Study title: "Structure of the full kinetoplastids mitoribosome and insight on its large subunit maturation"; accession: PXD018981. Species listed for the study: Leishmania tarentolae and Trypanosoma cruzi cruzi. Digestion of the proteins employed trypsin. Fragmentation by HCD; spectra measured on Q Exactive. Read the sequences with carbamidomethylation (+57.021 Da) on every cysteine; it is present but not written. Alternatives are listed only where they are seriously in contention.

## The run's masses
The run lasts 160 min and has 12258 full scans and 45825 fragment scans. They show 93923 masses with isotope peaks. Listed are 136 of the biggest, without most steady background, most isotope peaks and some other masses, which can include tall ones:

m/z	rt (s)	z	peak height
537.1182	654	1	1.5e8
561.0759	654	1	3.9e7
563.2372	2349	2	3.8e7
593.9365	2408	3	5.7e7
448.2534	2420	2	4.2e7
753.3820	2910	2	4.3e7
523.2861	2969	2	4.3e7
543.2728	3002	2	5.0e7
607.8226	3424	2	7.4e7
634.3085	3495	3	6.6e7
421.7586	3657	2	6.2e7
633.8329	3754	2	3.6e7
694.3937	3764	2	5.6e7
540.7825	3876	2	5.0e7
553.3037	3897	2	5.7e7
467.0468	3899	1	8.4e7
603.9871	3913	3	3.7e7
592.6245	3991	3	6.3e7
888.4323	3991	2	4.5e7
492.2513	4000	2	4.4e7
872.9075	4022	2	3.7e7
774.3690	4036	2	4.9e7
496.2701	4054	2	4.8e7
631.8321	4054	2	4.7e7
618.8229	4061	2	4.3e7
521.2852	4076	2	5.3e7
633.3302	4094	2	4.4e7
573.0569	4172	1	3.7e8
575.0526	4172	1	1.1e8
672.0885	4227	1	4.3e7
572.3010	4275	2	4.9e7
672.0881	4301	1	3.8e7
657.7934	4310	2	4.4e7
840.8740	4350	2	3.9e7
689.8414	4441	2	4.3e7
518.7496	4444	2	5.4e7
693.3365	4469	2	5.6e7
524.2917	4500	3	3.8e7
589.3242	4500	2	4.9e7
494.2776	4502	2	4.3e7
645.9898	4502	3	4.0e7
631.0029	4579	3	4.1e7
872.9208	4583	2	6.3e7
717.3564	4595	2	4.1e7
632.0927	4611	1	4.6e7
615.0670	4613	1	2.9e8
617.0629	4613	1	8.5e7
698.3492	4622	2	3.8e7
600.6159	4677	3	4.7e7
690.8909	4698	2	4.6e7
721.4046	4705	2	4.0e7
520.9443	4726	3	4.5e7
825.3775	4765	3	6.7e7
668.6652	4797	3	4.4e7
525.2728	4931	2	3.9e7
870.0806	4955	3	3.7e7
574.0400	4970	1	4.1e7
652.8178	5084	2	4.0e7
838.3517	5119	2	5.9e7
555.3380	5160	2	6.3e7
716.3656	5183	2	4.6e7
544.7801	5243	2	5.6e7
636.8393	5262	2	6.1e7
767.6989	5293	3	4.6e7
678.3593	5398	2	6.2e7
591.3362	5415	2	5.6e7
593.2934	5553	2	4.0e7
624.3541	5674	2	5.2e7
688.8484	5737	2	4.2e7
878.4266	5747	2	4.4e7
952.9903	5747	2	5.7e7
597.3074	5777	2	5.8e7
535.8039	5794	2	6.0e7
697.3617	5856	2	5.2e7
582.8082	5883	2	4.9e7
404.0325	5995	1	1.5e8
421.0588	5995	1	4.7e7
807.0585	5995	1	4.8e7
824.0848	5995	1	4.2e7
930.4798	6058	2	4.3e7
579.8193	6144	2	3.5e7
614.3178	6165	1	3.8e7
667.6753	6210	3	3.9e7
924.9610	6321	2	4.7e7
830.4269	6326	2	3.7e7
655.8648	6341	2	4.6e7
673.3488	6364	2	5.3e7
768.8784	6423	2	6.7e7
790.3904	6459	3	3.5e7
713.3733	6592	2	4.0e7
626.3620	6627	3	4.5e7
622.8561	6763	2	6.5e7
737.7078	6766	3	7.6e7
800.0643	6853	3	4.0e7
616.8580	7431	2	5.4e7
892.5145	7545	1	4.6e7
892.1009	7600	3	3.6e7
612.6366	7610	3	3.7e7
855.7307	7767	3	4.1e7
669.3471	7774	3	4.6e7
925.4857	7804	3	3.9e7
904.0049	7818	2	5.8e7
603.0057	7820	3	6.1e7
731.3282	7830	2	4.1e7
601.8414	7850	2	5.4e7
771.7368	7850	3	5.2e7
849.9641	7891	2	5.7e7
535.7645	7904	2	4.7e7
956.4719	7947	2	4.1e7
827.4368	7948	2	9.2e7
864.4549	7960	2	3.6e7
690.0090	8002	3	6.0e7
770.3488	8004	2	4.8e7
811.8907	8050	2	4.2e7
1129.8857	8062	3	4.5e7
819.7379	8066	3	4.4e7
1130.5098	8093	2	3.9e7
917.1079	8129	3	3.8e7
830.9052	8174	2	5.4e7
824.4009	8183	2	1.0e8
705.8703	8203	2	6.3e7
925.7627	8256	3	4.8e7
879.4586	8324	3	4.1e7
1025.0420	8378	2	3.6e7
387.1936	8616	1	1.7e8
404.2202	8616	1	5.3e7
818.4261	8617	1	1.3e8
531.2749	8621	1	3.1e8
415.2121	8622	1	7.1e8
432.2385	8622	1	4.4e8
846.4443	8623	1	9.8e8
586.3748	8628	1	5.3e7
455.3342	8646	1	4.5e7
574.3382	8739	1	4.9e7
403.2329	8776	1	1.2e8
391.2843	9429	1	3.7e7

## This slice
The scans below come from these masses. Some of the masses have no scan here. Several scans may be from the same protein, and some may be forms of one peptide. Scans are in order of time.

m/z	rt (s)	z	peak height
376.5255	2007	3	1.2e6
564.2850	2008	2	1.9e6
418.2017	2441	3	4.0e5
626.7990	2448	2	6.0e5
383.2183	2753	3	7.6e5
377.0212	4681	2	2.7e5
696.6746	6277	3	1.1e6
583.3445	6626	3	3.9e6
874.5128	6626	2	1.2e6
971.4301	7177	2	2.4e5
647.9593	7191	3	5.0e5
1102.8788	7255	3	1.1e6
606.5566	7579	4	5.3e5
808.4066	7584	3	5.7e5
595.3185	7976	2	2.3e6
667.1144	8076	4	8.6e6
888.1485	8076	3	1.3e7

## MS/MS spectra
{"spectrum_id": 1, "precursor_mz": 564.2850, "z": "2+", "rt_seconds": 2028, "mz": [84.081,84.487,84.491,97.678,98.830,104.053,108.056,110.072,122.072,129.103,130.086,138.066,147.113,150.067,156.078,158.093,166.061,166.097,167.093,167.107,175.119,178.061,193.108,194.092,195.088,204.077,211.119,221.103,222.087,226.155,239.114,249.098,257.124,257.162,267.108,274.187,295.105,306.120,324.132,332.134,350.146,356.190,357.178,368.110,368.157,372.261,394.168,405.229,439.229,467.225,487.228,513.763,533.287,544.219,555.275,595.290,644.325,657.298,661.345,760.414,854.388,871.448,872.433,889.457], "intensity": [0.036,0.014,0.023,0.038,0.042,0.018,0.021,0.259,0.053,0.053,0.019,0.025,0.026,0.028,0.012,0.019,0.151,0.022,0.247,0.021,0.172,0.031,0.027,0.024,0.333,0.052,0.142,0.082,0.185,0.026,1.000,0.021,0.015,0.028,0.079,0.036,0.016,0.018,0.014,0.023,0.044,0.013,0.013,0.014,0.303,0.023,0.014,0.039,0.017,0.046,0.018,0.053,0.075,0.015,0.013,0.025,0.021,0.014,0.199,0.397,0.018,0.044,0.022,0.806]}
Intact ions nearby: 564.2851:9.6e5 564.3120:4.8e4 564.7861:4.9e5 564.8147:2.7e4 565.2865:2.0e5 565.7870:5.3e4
Matches: {"THEVQQMVR": "firm"}
Peaks accounted for: 104.053 [M immonium]; 110.072 [H immonium]; 158.093 [y1-NH3]; 175.119 [y1]; 211.119 [a2]; 221.103 [b2-H2O]; 239.114 [b2]; 249.098 [HE-H2O internal]; 257.124 [QQ internal]; 257.162 [y2-NH3]; 267.108 [HE internal]; 274.187 [y2]; 350.146 [b3-H2O]; 357.178 [EVQ internal]; 368.157 [b3]; 405.229 [y3]; 439.229 [a4]; 467.225 [b4]; 513.763 [y8^2]; 533.287 [y4]; 555.275 [p-H2O^2]; 644.325 [y5-NH3]; 661.345 [y5]; 760.414 [y6]; 854.388 [b7]; 871.448 [y7-H2O]; 872.433 [y7-NH3]; 889.457 [y7]

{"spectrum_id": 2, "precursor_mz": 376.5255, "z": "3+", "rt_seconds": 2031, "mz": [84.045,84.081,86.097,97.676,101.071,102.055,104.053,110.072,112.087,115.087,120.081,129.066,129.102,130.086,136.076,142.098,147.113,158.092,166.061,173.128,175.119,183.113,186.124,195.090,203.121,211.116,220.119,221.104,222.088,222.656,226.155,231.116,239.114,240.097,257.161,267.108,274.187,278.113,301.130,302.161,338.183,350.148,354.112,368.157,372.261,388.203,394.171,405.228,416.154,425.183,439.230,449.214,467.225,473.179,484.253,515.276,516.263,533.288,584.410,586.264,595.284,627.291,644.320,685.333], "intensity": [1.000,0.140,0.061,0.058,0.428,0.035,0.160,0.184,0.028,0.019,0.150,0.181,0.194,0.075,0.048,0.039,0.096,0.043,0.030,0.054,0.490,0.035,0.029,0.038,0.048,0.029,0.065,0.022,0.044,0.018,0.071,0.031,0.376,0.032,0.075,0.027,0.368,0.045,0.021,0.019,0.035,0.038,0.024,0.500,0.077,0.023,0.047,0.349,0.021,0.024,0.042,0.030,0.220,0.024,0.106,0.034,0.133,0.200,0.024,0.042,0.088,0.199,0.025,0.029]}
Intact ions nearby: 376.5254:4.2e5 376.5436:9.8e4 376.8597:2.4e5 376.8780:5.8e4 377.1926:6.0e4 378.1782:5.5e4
Same neutral mass as scan 1, in a different charge state and at about the same time. The peaks in common include that scan's b2, b3, b4, y1, y2, y3 and y4.
Matches: {"THEVQQMVR": "firm"}
Peaks accounted for: 84.045 [E-H2O immonium]; 101.071 [Q immonium]; 102.055 [E immonium]; 104.053 [M immonium]; 110.072 [H immonium]; 112.087 [R-NH3 immonium]; 158.092 [y1-NH3]; 175.119 [y1]; 203.121 [MV-CO internal]; 211.116 [a2]; 221.104 [b2-H2O]; 231.116 [MV internal]; 239.114 [b2]; 257.161 [y2-NH3]; 267.108 [HE internal]; 274.187 [y2]; 350.148 [b3-H2O]; 368.157 [b3]; 388.203 [y3-NH3]; 405.228 [y3]; 439.230 [a4]; 449.214 [b4-H2O]; 467.225 [b4]; 515.276 [y4-H2O]; 516.263 [y4-NH3]; 533.288 [y4]; 595.284 [b5]; 644.320 [y5-NH3]

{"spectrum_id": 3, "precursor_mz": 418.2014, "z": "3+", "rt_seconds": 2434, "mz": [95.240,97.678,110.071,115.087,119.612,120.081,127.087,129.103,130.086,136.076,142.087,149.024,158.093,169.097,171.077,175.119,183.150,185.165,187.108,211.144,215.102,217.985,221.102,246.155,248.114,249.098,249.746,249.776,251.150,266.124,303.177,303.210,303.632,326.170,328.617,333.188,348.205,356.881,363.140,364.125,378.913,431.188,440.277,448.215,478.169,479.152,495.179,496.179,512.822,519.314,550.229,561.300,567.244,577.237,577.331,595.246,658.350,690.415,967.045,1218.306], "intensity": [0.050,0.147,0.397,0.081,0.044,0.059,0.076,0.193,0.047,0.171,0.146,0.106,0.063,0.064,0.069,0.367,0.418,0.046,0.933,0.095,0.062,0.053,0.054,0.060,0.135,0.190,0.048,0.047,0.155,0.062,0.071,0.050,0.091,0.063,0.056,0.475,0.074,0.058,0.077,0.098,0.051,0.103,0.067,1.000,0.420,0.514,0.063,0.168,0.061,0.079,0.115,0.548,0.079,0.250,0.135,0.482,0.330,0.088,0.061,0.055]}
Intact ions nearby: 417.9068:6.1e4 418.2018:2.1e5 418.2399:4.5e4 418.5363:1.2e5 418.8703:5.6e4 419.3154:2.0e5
Matches: {"QHDDVPLDSAR": "firm"}
Peaks accounted for: 110.071 [H immonium]; 158.093 [y1-NH3]; 175.119 [y1]; 183.150 [PL-CO internal]; 187.108 [DV-CO internal]; 211.144 [PL internal]; 215.102 [DV internal]; 246.155 [y2]; 248.114 [b2-H2O]; 249.098 [b2-NH3]; 266.124 [b2]; 326.170 [PLD internal]; 333.188 [y3]; 363.140 [b3-H2O]; 364.125 [b3-NH3]; 431.188 [y4-NH3]; 448.215 [y4]; 478.169 [b4-H2O]; 479.152 [b4-NH3]; 496.179 [b4]; 561.300 [y5]; 577.237 [b5-H2O]; 595.246 [b5]; 658.350 [y6]

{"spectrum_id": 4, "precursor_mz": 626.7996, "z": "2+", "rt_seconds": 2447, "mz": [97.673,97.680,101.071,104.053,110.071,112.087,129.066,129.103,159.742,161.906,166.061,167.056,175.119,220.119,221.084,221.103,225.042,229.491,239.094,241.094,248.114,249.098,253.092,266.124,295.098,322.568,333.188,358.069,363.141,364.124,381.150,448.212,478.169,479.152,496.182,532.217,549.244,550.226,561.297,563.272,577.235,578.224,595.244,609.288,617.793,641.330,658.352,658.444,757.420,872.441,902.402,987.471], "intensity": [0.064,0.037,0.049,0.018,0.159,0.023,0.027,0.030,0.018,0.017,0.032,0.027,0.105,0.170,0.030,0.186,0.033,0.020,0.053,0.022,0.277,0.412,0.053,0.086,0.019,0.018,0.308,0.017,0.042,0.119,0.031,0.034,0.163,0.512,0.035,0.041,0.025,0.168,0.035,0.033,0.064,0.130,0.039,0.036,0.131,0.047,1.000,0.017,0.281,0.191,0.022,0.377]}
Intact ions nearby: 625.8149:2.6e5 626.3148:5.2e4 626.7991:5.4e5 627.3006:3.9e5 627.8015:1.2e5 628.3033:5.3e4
Same neutral mass as scan 3, at another charge and at about the same time. The peaks in common include scan 3's b2, b4, b5, y1, y3, y4, y5 and y6.
Matches: {"QHDDVPLDSAR": "firm"}
Peaks accounted for: 101.071 [a1]; 110.071 [H immonium]; 112.087 [R-NH3 immonium]; 175.119 [y1]; 248.114 [b2-H2O]; 249.098 [b2-NH3]; 253.092 [HD internal]; 266.124 [b2]; 333.188 [y3]; 363.141 [b3-H2O]; 364.124 [b3-NH3]; 381.150 [b3]; 448.212 [y4]; 478.169 [b4-H2O]; 479.152 [b4-NH3]; 496.182 [b4]; 561.297 [y5]; 577.235 [b5-H2O]; 578.224 [b5-NH3]; 595.244 [b5]; 617.793 [p-H2O^2]; 641.330 [y6-NH3]; 658.352 [y6]; 757.420 [y7]; 872.441 [y8]; 902.402 [b8-H2O]; 987.471 [y9]

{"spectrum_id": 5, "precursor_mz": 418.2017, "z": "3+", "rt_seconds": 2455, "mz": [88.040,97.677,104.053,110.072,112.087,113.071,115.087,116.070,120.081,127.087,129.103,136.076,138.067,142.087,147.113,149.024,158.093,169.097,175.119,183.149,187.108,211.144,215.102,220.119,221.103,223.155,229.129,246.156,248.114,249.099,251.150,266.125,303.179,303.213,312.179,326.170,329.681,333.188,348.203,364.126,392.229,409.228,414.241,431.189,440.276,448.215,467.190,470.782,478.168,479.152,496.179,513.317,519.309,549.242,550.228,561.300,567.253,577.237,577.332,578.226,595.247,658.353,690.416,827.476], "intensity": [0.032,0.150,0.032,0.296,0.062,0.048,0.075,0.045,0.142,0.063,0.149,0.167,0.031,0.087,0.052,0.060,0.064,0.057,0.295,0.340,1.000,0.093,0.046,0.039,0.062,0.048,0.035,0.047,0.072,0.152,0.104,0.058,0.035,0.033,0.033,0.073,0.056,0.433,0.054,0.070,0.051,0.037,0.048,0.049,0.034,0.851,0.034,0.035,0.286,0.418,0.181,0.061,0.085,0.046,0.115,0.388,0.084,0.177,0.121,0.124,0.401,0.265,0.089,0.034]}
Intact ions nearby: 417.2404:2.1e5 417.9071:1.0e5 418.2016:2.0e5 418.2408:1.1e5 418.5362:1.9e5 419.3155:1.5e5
Same precursor as scan 3 and at about the same time. Recurring here: scan 3's b4, b5, y1, y2, y3, y4, y5 and y6.
Matches: {"QHDDVPLDSAR": "firm"}
Peaks accounted for: 88.040 [D immonium]; 110.072 [H immonium]; 112.087 [R-NH3 immonium]; 158.093 [y1-NH3]; 175.119 [y1]; 183.149 [PL-CO internal]; 187.108 [DV-CO internal]; 211.144 [PL internal]; 215.102 [DV internal]; 229.129 [y2-NH3]; 246.156 [y2]; 248.114 [b2-H2O]; 249.099 [b2-NH3]; 266.125 [b2]; 326.170 [PLD internal]; 329.681 [y6^2]; 333.188 [y3]; 364.126 [b3-NH3]; 431.189 [y4-NH3]; 448.215 [y4]; 467.190 [HDDV internal]; 478.168 [b4-H2O]; 479.152 [b4-NH3]; 496.179 [b4]; 561.300 [y5]; 567.253 [a5]; 577.237 [b5-H2O]; 578.226 [b5-NH3]; 595.247 [b5]; 658.353 [y6]

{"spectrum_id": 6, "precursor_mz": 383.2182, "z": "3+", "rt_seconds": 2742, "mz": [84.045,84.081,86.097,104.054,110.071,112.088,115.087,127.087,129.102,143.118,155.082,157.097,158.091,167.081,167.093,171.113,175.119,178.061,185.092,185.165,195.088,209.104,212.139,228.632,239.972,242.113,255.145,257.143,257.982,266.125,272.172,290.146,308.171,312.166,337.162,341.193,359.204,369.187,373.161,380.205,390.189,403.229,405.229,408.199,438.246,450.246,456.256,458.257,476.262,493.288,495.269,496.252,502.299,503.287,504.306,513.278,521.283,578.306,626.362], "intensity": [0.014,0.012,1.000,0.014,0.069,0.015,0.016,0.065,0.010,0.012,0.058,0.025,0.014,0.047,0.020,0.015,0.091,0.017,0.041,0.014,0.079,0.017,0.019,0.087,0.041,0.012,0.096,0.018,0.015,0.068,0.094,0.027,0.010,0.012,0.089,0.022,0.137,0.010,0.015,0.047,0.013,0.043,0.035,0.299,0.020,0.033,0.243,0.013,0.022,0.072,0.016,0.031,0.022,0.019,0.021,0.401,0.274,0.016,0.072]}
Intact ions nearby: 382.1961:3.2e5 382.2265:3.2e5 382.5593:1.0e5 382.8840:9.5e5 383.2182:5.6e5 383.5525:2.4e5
Matches: unidentified
Several fragments fit a peptide of similar m/z: GHAAAILGPSPR, 3+, precursor 382.88. Ions: 175.119 [y1]; 195.088 [b2]; 266.125 [b3]; 272.172 [y2]; 337.162 [b4]; 359.204 [y3]; 408.199 [b5]; 456.256 [y4]; 513.278 [y5]; 521.283 [b6]; 626.362 [y6]

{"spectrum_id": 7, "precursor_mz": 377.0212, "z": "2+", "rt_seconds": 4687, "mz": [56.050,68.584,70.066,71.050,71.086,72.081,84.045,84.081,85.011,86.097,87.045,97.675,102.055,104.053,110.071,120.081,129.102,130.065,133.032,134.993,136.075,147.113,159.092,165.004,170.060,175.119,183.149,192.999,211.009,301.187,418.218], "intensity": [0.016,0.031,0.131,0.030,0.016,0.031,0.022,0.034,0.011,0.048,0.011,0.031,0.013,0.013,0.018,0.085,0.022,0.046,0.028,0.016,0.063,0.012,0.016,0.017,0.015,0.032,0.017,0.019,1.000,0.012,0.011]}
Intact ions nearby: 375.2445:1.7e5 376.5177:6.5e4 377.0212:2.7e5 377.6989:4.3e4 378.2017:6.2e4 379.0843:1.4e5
Matches: no confident match

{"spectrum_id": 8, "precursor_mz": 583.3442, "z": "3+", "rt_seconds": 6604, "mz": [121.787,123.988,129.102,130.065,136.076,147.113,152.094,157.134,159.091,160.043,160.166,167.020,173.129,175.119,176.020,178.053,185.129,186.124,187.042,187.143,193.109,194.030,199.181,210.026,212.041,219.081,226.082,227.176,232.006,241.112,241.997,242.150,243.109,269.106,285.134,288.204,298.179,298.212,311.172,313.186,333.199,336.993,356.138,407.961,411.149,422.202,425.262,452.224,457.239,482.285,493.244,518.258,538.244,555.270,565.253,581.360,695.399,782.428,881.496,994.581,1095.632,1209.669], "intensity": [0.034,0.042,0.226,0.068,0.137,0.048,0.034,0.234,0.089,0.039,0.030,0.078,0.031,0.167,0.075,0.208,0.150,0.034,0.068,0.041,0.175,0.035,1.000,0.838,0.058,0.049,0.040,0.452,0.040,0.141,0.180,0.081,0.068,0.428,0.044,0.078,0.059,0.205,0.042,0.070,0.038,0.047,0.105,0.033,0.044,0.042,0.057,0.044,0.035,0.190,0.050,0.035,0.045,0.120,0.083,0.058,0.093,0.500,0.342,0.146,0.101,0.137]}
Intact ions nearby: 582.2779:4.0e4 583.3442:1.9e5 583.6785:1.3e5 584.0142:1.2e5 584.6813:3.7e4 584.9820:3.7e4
Matches: {"IIALQNTLVSNVGHIR": "firm"}
Peaks accounted for: 157.134 [IA-CO internal]; 175.119 [y1]; 185.129 [IA internal]; 199.181 [a2]; 227.176 [b2]; 242.150 [LQ internal]; 243.109 [QN internal]; 288.204 [y2]; 298.212 [b3]; 313.186 [ALQ internal]; 425.262 [y3]; 457.239 [LQNT internal]; 482.285 [y4]; 581.360 [y5]; 695.399 [y6]; 782.428 [y7]; 881.496 [y8]; 994.581 [y9]; 1095.632 [y10]; 1209.669 [y11]

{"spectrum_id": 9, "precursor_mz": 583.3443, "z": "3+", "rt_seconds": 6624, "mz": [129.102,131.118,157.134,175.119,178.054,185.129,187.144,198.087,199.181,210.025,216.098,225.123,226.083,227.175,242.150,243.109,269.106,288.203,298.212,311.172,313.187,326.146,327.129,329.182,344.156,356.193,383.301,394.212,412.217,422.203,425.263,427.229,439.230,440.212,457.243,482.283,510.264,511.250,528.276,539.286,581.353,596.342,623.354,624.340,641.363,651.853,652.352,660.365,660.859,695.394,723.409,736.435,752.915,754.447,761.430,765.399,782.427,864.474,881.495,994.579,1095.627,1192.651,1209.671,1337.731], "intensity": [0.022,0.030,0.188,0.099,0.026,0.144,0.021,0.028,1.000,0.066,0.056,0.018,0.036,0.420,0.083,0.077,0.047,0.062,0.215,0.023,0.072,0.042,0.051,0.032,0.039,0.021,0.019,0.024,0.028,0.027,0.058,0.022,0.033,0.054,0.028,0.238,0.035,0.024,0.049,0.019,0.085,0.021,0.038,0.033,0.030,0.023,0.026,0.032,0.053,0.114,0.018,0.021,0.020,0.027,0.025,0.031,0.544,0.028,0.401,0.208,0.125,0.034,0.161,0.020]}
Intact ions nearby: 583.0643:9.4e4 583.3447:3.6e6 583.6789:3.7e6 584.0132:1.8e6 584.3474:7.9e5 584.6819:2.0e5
The same precursor as scan 8 and at about the same time. The peaks in common include that scan's y4, y5, y6, y7, y8, y9, y10 and y11.
Matches: {"IIALQNTLVSNVGHIR": "firm"}
Peaks accounted for: 157.134 [IA-CO internal]; 175.119 [y1]; 185.129 [IA internal]; 198.087 [NT-H2O internal]; 199.181 [a2]; 216.098 [NT internal]; 227.175 [b2]; 242.150 [LQ internal]; 243.109 [QN internal]; 288.203 [y2]; 298.212 [b3]; 311.172 [NTL-H2O internal]; 313.187 [ALQ internal]; 326.146 [QNT-H2O internal]; 329.182 [NTL internal]; 344.156 [QNT internal]; 356.193 [LQN internal]; 425.263 [y3]; 427.229 [ALQN internal]; 457.243 [LQNT internal]; 482.283 [y4]; 581.353 [y5]; 660.365 [y12-H2O^2]; 660.859 [y12-NH3^2]; 695.394 [y6]; 736.435 [b7-H2O]; 752.915 [y14-NH3^2]; 754.447 [b7]; 761.430 [y14^2]; 765.399 [y7-NH3]; 782.427 [y7]; 864.474 [y8-NH3]; 881.495 [y8]; 994.579 [y9]; 1095.627 [y10]; 1192.651 [y11-NH3]; 1209.671 [y11]; 1337.731 [y12]

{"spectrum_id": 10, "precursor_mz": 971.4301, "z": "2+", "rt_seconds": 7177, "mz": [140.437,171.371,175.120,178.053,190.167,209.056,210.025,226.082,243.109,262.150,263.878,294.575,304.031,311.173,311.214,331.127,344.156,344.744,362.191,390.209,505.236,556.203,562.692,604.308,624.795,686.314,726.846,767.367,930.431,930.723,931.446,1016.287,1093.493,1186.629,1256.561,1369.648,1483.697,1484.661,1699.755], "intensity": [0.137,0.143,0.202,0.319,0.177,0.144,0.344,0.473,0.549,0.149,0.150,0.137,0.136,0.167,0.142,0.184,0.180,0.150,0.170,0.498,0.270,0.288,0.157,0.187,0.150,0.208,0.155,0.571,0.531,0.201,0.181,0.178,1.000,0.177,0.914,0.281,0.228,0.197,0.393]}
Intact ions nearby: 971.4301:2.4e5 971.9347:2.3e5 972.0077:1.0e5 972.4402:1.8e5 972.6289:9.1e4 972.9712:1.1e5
Matches: {"NQTDNLYYYYVDQSR": "good"}
Peaks accounted for: 175.120 [y1]; 226.082 [b2-NH3]; 243.109 [b2]; 262.150 [y2]; 331.127 [TDN internal]; 344.156 [b3]; 390.209 [y3]; 505.236 [y4]; 556.203 [b5-NH3]; 604.308 [y5]; 686.314 [b6]; 767.367 [y6]; 930.431 [y7]; 1093.493 [y8]; 1256.561 [y9]; 1369.648 [y10]; 1483.697 [y11]; 1699.755 [y13]

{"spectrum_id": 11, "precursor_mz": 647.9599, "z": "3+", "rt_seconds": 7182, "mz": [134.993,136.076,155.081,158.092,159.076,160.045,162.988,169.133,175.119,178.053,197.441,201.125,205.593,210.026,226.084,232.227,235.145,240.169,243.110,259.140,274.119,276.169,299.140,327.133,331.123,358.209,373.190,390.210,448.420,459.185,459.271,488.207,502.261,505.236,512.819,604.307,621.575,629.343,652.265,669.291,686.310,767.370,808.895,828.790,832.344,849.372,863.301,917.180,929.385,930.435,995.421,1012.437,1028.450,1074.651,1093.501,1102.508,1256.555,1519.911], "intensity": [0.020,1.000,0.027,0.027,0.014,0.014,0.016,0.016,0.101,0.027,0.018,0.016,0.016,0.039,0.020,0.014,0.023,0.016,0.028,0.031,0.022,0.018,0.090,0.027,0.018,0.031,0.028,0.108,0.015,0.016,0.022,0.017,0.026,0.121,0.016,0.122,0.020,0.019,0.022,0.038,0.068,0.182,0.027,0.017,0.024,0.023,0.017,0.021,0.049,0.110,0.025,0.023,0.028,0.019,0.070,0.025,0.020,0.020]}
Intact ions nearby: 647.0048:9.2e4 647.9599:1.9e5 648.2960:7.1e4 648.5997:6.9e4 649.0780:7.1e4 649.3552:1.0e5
Same neutral mass as scan 10, at another charge and at about the same time. Shared peaks include that scan's y1, y3, y4, y5, y6, y7, y8 and y9.
Matches: {"NQTDNLYYYYVDQSR": "firm"}
Peaks accounted for: 136.076 [Y immonium]; 158.092 [y1-NH3]; 175.119 [y1]; 226.084 [b2-NH3]; 243.110 [b2]; 327.133 [b3-NH3]; 331.123 [TDN internal]; 373.190 [y3-NH3]; 390.210 [y3]; 459.185 [b4]; 488.207 [y4-NH3]; 505.236 [y4]; 604.307 [y5]; 669.291 [b6-NH3]; 686.310 [b6]; 767.370 [y6]; 832.344 [b7-NH3]; 849.372 [b7]; 930.435 [y7]; 995.421 [b8-NH3]; 1012.437 [b8]; 1093.501 [y8]; 1256.555 [y9]

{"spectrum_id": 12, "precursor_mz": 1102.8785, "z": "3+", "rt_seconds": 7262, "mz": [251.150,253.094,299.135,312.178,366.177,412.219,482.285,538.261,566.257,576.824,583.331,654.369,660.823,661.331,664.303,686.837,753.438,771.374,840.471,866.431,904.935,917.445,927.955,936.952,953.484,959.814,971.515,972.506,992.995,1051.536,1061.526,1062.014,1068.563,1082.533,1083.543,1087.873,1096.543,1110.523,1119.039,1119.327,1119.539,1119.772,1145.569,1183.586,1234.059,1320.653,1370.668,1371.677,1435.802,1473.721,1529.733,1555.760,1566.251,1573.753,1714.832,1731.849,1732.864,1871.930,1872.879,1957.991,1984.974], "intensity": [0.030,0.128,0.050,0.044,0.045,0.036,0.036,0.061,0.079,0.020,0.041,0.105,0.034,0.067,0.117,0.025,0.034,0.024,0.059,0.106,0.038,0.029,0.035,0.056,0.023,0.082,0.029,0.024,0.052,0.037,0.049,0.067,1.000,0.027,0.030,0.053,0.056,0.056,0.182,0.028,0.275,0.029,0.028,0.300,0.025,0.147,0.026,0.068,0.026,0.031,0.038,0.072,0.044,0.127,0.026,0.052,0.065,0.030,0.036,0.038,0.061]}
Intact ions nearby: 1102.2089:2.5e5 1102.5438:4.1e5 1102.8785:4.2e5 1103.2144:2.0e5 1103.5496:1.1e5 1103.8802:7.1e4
Matches: unknown
Several fragments fit a peptide of similar m/z: ALEDHPLREYFTTPSNLHDPMSVATGLHR, 3+, precursor 1102.21. Ions: 312.178 [y2]; 482.285 [y4]; 566.257 [b5]; 583.331 [y5]; 654.369 [y6]; 753.438 [y7]; 840.471 [y8]; 971.515 [y9]; 1068.563 [y10]; 1183.586 [y11]; 1320.653 [y12]; 1371.677 [b11]; 1731.849 [y16]; 1984.974 [b17]

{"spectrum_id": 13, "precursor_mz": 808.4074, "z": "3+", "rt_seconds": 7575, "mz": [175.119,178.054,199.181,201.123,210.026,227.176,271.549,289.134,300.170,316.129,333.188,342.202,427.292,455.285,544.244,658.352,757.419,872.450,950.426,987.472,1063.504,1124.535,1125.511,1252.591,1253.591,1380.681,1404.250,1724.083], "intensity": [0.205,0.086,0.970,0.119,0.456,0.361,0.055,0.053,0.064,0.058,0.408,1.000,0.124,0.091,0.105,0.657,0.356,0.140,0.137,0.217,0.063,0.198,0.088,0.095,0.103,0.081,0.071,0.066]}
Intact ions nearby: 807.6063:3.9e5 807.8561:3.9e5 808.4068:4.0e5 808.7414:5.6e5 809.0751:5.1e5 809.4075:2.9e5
Relative to scan 4, the neutral mass is about 1170.62 Da heavier. Shared peaks include that scan's y1, y3, y6, y7, y8 and y9.
Matches: {"LLDLWELCKQHDDVPLDSAR": "firm"}
Peaks accounted for: 175.119 [y1]; 199.181 [a2]; 227.176 [b2]; 289.134 [CK internal]; 300.170 [LW internal]; 316.129 [WE internal]; 333.188 [y3]; 342.202 [b3]; 427.292 [a4]; 455.285 [b4]; 544.244 [DLWE internal]; 658.352 [y6]; 757.419 [y7]; 872.450 [y8]; 987.472 [y9]; 1124.535 [y10]; 1252.591 [y11]; 1253.591 [y11+i]; 1380.681 [y12]

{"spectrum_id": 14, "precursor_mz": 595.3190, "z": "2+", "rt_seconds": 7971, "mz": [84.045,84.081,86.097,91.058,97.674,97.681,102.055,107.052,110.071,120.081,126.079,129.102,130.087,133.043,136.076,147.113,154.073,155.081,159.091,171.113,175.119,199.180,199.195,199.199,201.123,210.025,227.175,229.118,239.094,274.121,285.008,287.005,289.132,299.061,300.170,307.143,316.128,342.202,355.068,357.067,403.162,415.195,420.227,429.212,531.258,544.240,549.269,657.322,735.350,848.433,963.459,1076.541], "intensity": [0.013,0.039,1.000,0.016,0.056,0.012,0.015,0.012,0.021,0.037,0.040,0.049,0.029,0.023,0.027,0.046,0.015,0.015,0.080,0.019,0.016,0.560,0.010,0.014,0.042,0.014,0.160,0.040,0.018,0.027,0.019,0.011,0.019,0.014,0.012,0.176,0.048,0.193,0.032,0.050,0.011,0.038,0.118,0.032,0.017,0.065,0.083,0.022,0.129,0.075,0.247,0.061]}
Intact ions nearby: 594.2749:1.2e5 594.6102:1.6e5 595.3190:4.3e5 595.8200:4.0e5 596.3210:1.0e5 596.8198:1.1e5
Matches: {"LLDLWELCK": "firm"}
Peaks accounted for: 84.045 [E-H2O immonium]; 84.081 [K-NH3 immonium]; 86.097 [L/I immonium]; 102.055 [E immonium]; 129.102 [y1-H2O]; 130.087 [y1-NH3]; 133.043 [C(cam) immonium]; 147.113 [y1]; 159.091 [W immonium]; 199.180 [a2]; 201.123 [LD-CO internal]; 227.175 [b2]; 229.118 [LD internal]; 274.121 [LC internal]; 289.132 [y2-H2O]; 300.170 [LW internal]; 307.143 [y2]; 316.128 [WE internal]; 342.202 [b3]; 403.162 [ELC internal]; 415.195 [DLW internal]; 420.227 [y3]; 429.212 [LWE internal]; 531.258 [y4-H2O]; 544.240 [DLWE internal]; 549.269 [y4]; 735.350 [y5]; 848.433 [y6]; 963.459 [y7]; 1076.541 [y8]

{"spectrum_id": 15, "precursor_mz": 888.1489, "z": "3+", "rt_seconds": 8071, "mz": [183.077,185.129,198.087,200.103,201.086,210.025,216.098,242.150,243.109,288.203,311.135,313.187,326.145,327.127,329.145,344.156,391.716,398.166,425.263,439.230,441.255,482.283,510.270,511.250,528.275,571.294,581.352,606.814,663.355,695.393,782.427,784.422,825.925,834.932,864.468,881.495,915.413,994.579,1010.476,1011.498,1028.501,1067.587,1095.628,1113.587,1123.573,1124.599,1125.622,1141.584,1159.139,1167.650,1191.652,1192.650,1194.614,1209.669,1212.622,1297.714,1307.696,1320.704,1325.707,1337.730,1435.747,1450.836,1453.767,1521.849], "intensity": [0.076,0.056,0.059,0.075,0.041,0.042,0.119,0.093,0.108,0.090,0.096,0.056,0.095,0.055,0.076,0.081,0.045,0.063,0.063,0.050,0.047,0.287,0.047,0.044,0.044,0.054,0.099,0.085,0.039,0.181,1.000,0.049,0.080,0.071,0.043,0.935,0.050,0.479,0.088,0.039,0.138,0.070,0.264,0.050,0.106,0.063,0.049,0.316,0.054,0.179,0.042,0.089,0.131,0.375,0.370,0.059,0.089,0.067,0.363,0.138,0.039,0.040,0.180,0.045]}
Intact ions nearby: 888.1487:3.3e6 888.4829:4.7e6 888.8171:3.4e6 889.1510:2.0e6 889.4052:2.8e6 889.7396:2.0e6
Against scan 9, this peptide measures about 914.41 Da heavier. Shared peaks include scan 9's y5, y6, y7, y8, y9, y10, y11 and y12. Moved by the same mass: that scan's b2 to 1141.584 (b10 here), b3 to 1212.622 (b11 here).
Matches: {"EAQSLDDRIIALQNTLVSNVGHIR": "firm"}
Peaks accounted for: 183.077 [b2-H2O]; 185.129 [IA internal]; 198.087 [QS-H2O internal]; 200.103 [AQ internal]; 201.086 [b2]; 216.098 [QS internal]; 242.150 [LQ internal]; 243.109 [QN internal]; 288.203 [y2]; 311.135 [b3-H2O]; 313.187 [ALQ internal]; 326.145 [QNT-H2O internal]; 329.145 [b3]; 344.156 [QNT internal]; 391.716 [y7^2]; 398.166 [b4-H2O]; 425.263 [y3]; 441.255 [y8^2]; 482.283 [y4]; 511.250 [b5-H2O]; 571.294 [b10^2]; 581.352 [y5]; 606.814 [b11^2]; 663.355 [b12^2]; 695.393 [y6]; 782.427 [y7]; 825.925 [b15-H2O^2]; 834.932 [b15^2]; 864.468 [y8-NH3]; 881.495 [y8]; 915.413 [b8]; 994.579 [y9]; 1028.501 [b9]; 1067.587 [y19^2]; 1095.628 [y10]; 1113.587 [a10]; 1123.573 [b10-H2O]; 1141.584 [b10]; 1159.139 [y21-NH3^2]; 1167.650 [y21^2]; 1191.652 [y11-H2O]; 1192.650 [y11-NH3]; 1194.614 [b11-H2O]; 1209.669 [y11]; 1212.622 [b11]; 1297.714 [a12]; 1307.696 [b12-H2O]; 1320.704 [y12-NH3]; 1325.707 [b12]; 1337.730 [y12]; 1435.747 [b13-H2O]; 1453.767 [b13]; 1521.849 [y14]

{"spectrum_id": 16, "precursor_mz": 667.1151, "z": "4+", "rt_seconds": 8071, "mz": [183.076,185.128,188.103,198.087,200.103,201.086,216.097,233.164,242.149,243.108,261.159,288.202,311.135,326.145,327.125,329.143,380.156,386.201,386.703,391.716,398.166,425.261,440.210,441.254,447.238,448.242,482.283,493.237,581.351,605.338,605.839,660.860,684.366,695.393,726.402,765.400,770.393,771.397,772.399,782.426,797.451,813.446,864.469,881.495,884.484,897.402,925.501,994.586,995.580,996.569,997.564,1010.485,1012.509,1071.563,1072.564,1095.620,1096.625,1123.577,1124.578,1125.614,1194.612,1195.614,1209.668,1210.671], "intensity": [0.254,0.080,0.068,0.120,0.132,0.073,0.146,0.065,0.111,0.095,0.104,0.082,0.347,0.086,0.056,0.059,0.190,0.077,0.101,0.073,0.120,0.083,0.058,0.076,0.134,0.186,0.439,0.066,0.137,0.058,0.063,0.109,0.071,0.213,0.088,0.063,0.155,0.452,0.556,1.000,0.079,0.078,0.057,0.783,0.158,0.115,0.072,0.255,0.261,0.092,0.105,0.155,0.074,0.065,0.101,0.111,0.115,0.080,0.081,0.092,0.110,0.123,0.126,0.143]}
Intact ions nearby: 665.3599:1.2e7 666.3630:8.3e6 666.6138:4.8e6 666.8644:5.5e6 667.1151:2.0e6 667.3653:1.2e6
Matches: {"EAQSLDDRIIALQNTLVSNVGHIR as its M+3 isotope": "firm"}
Peaks accounted for: 183.076 [b2-H2O]; 185.128 [IA internal]; 188.103 [QS-CO internal]; 198.087 [QS-H2O internal]; 200.103 [AQ internal]; 201.086 [b2]; 216.097 [QS internal]; 242.149 [LQ internal]; 243.108 [QN internal]; 288.202 [y2]; 311.135 [b3-H2O]; 329.143 [b3]; 391.716 [y7^2]; 398.166 [b4-H2O]; 425.261 [y3]; 441.254 [y8^2]; 482.283 [y4]; 581.351 [y5]; 605.338 [y11^2]; 605.839 [y11^2+i]; 660.860 [y12-NH3^2]; 695.393 [y6]; 765.400 [y7-NH3]; 782.426 [y7]; 864.469 [y8-NH3]; 881.495 [y8]; 897.402 [b8-H2O]; 994.586 [y9]; 995.580 [y9+i]; 1010.485 [b9-H2O]; 1095.620 [y10]; 1096.625 [y10+i]; 1123.577 [b10-H2O]; 1124.578 [b10-H2O+i]; 1194.612 [b11-H2O]; 1195.614 [b11-H2O+i]; 1209.668 [y11]; 1210.671 [y11+i]

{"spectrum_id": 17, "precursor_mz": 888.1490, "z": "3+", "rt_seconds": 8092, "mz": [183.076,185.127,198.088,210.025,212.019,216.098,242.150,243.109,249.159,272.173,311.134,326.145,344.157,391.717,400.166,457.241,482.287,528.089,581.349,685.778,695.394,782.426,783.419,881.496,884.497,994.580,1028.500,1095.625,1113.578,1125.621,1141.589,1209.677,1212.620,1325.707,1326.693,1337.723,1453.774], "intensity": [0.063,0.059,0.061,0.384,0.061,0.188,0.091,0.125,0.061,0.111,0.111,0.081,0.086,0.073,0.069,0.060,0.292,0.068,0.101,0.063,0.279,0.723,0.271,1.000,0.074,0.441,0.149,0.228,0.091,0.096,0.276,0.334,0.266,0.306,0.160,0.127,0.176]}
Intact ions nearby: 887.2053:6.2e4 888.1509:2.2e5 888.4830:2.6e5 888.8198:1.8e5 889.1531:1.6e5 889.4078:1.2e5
The same precursor as scan 15 and at about the same time. The peaks in common include scan 15's y6, y7, y7^2, y8, y9, y10, y11 and y12.
Matches: {"EAQSLDDRIIALQNTLVSNVGHIR": "firm"}
Peaks accounted for: 183.076 [b2-H2O]; 185.127 [IA internal]; 198.088 [QS-H2O internal]; 216.098 [QS internal]; 242.150 [LQ internal]; 243.109 [QN internal]; 311.134 [b3-H2O]; 326.145 [QNT-H2O internal]; 344.157 [QNT internal]; 391.717 [y7^2]; 457.241 [LQNT internal]; 482.287 [y4]; 581.349 [y5]; 695.394 [y6]; 782.426 [y7]; 881.496 [y8]; 994.580 [y9]; 1028.500 [b9]; 1095.625 [y10]; 1141.589 [b10]; 1209.677 [y11]; 1212.620 [b11]; 1325.707 [b12]; 1337.723 [y12]; 1453.774 [b13]

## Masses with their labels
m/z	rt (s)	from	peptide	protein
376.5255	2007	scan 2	THEVQQMVR	Uncharacterized protein (A0A640KFB2)
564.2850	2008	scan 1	THEVQQMVR	Uncharacterized protein (A0A640KFB2)
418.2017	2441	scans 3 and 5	QHDDVPLDSAR	Uncharacterized protein (A0A640KFB2)
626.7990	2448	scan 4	QHDDVPLDSAR	Uncharacterized protein (A0A640KFB2)
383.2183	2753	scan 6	no label	-
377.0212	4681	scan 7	no label	-
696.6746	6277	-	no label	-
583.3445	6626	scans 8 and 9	IIALQNTLVSNVGHIR	Uncharacterized protein (A0A640KFB2)
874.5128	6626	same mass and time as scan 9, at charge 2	IIALQNTLVSNVGHIR	Uncharacterized protein (A0A640KFB2)
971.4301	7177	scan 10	NQTDNLYYYYVDQSR	Uncharacterized protein (A0A640KFB2)
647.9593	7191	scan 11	NQTDNLYYYYVDQSR	Uncharacterized protein (A0A640KFB2)
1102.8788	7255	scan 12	no label	-
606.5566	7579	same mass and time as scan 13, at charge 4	LLDLWELCKQHDDVPLDSAR	Uncharacterized protein (A0A640KFB2)
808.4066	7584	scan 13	LLDLWELCKQHDDVPLDSAR	Uncharacterized protein (A0A640KFB2)
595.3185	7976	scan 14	LLDLWELCK	Uncharacterized protein (A0A640KFB2)
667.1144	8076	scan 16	EAQSLDDRIIALQNTLVSNVGHIR as its M+3 isotope	Uncharacterized protein (A0A640KFB2)
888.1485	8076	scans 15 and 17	EAQSLDDRIIALQNTLVSNVGHIR	Uncharacterized protein (A0A640KFB2)

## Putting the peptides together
- Scans 1, 2, 3, 4, 5, 8, 9, 10, 11, 13, 14, 15, 16 and 17: 7 peptides of Uncharacterized protein (LtaPh_2007100, A0A640KFB2). These scans cover residues 89-108, 128-151 and 179-202 of its 248 residues.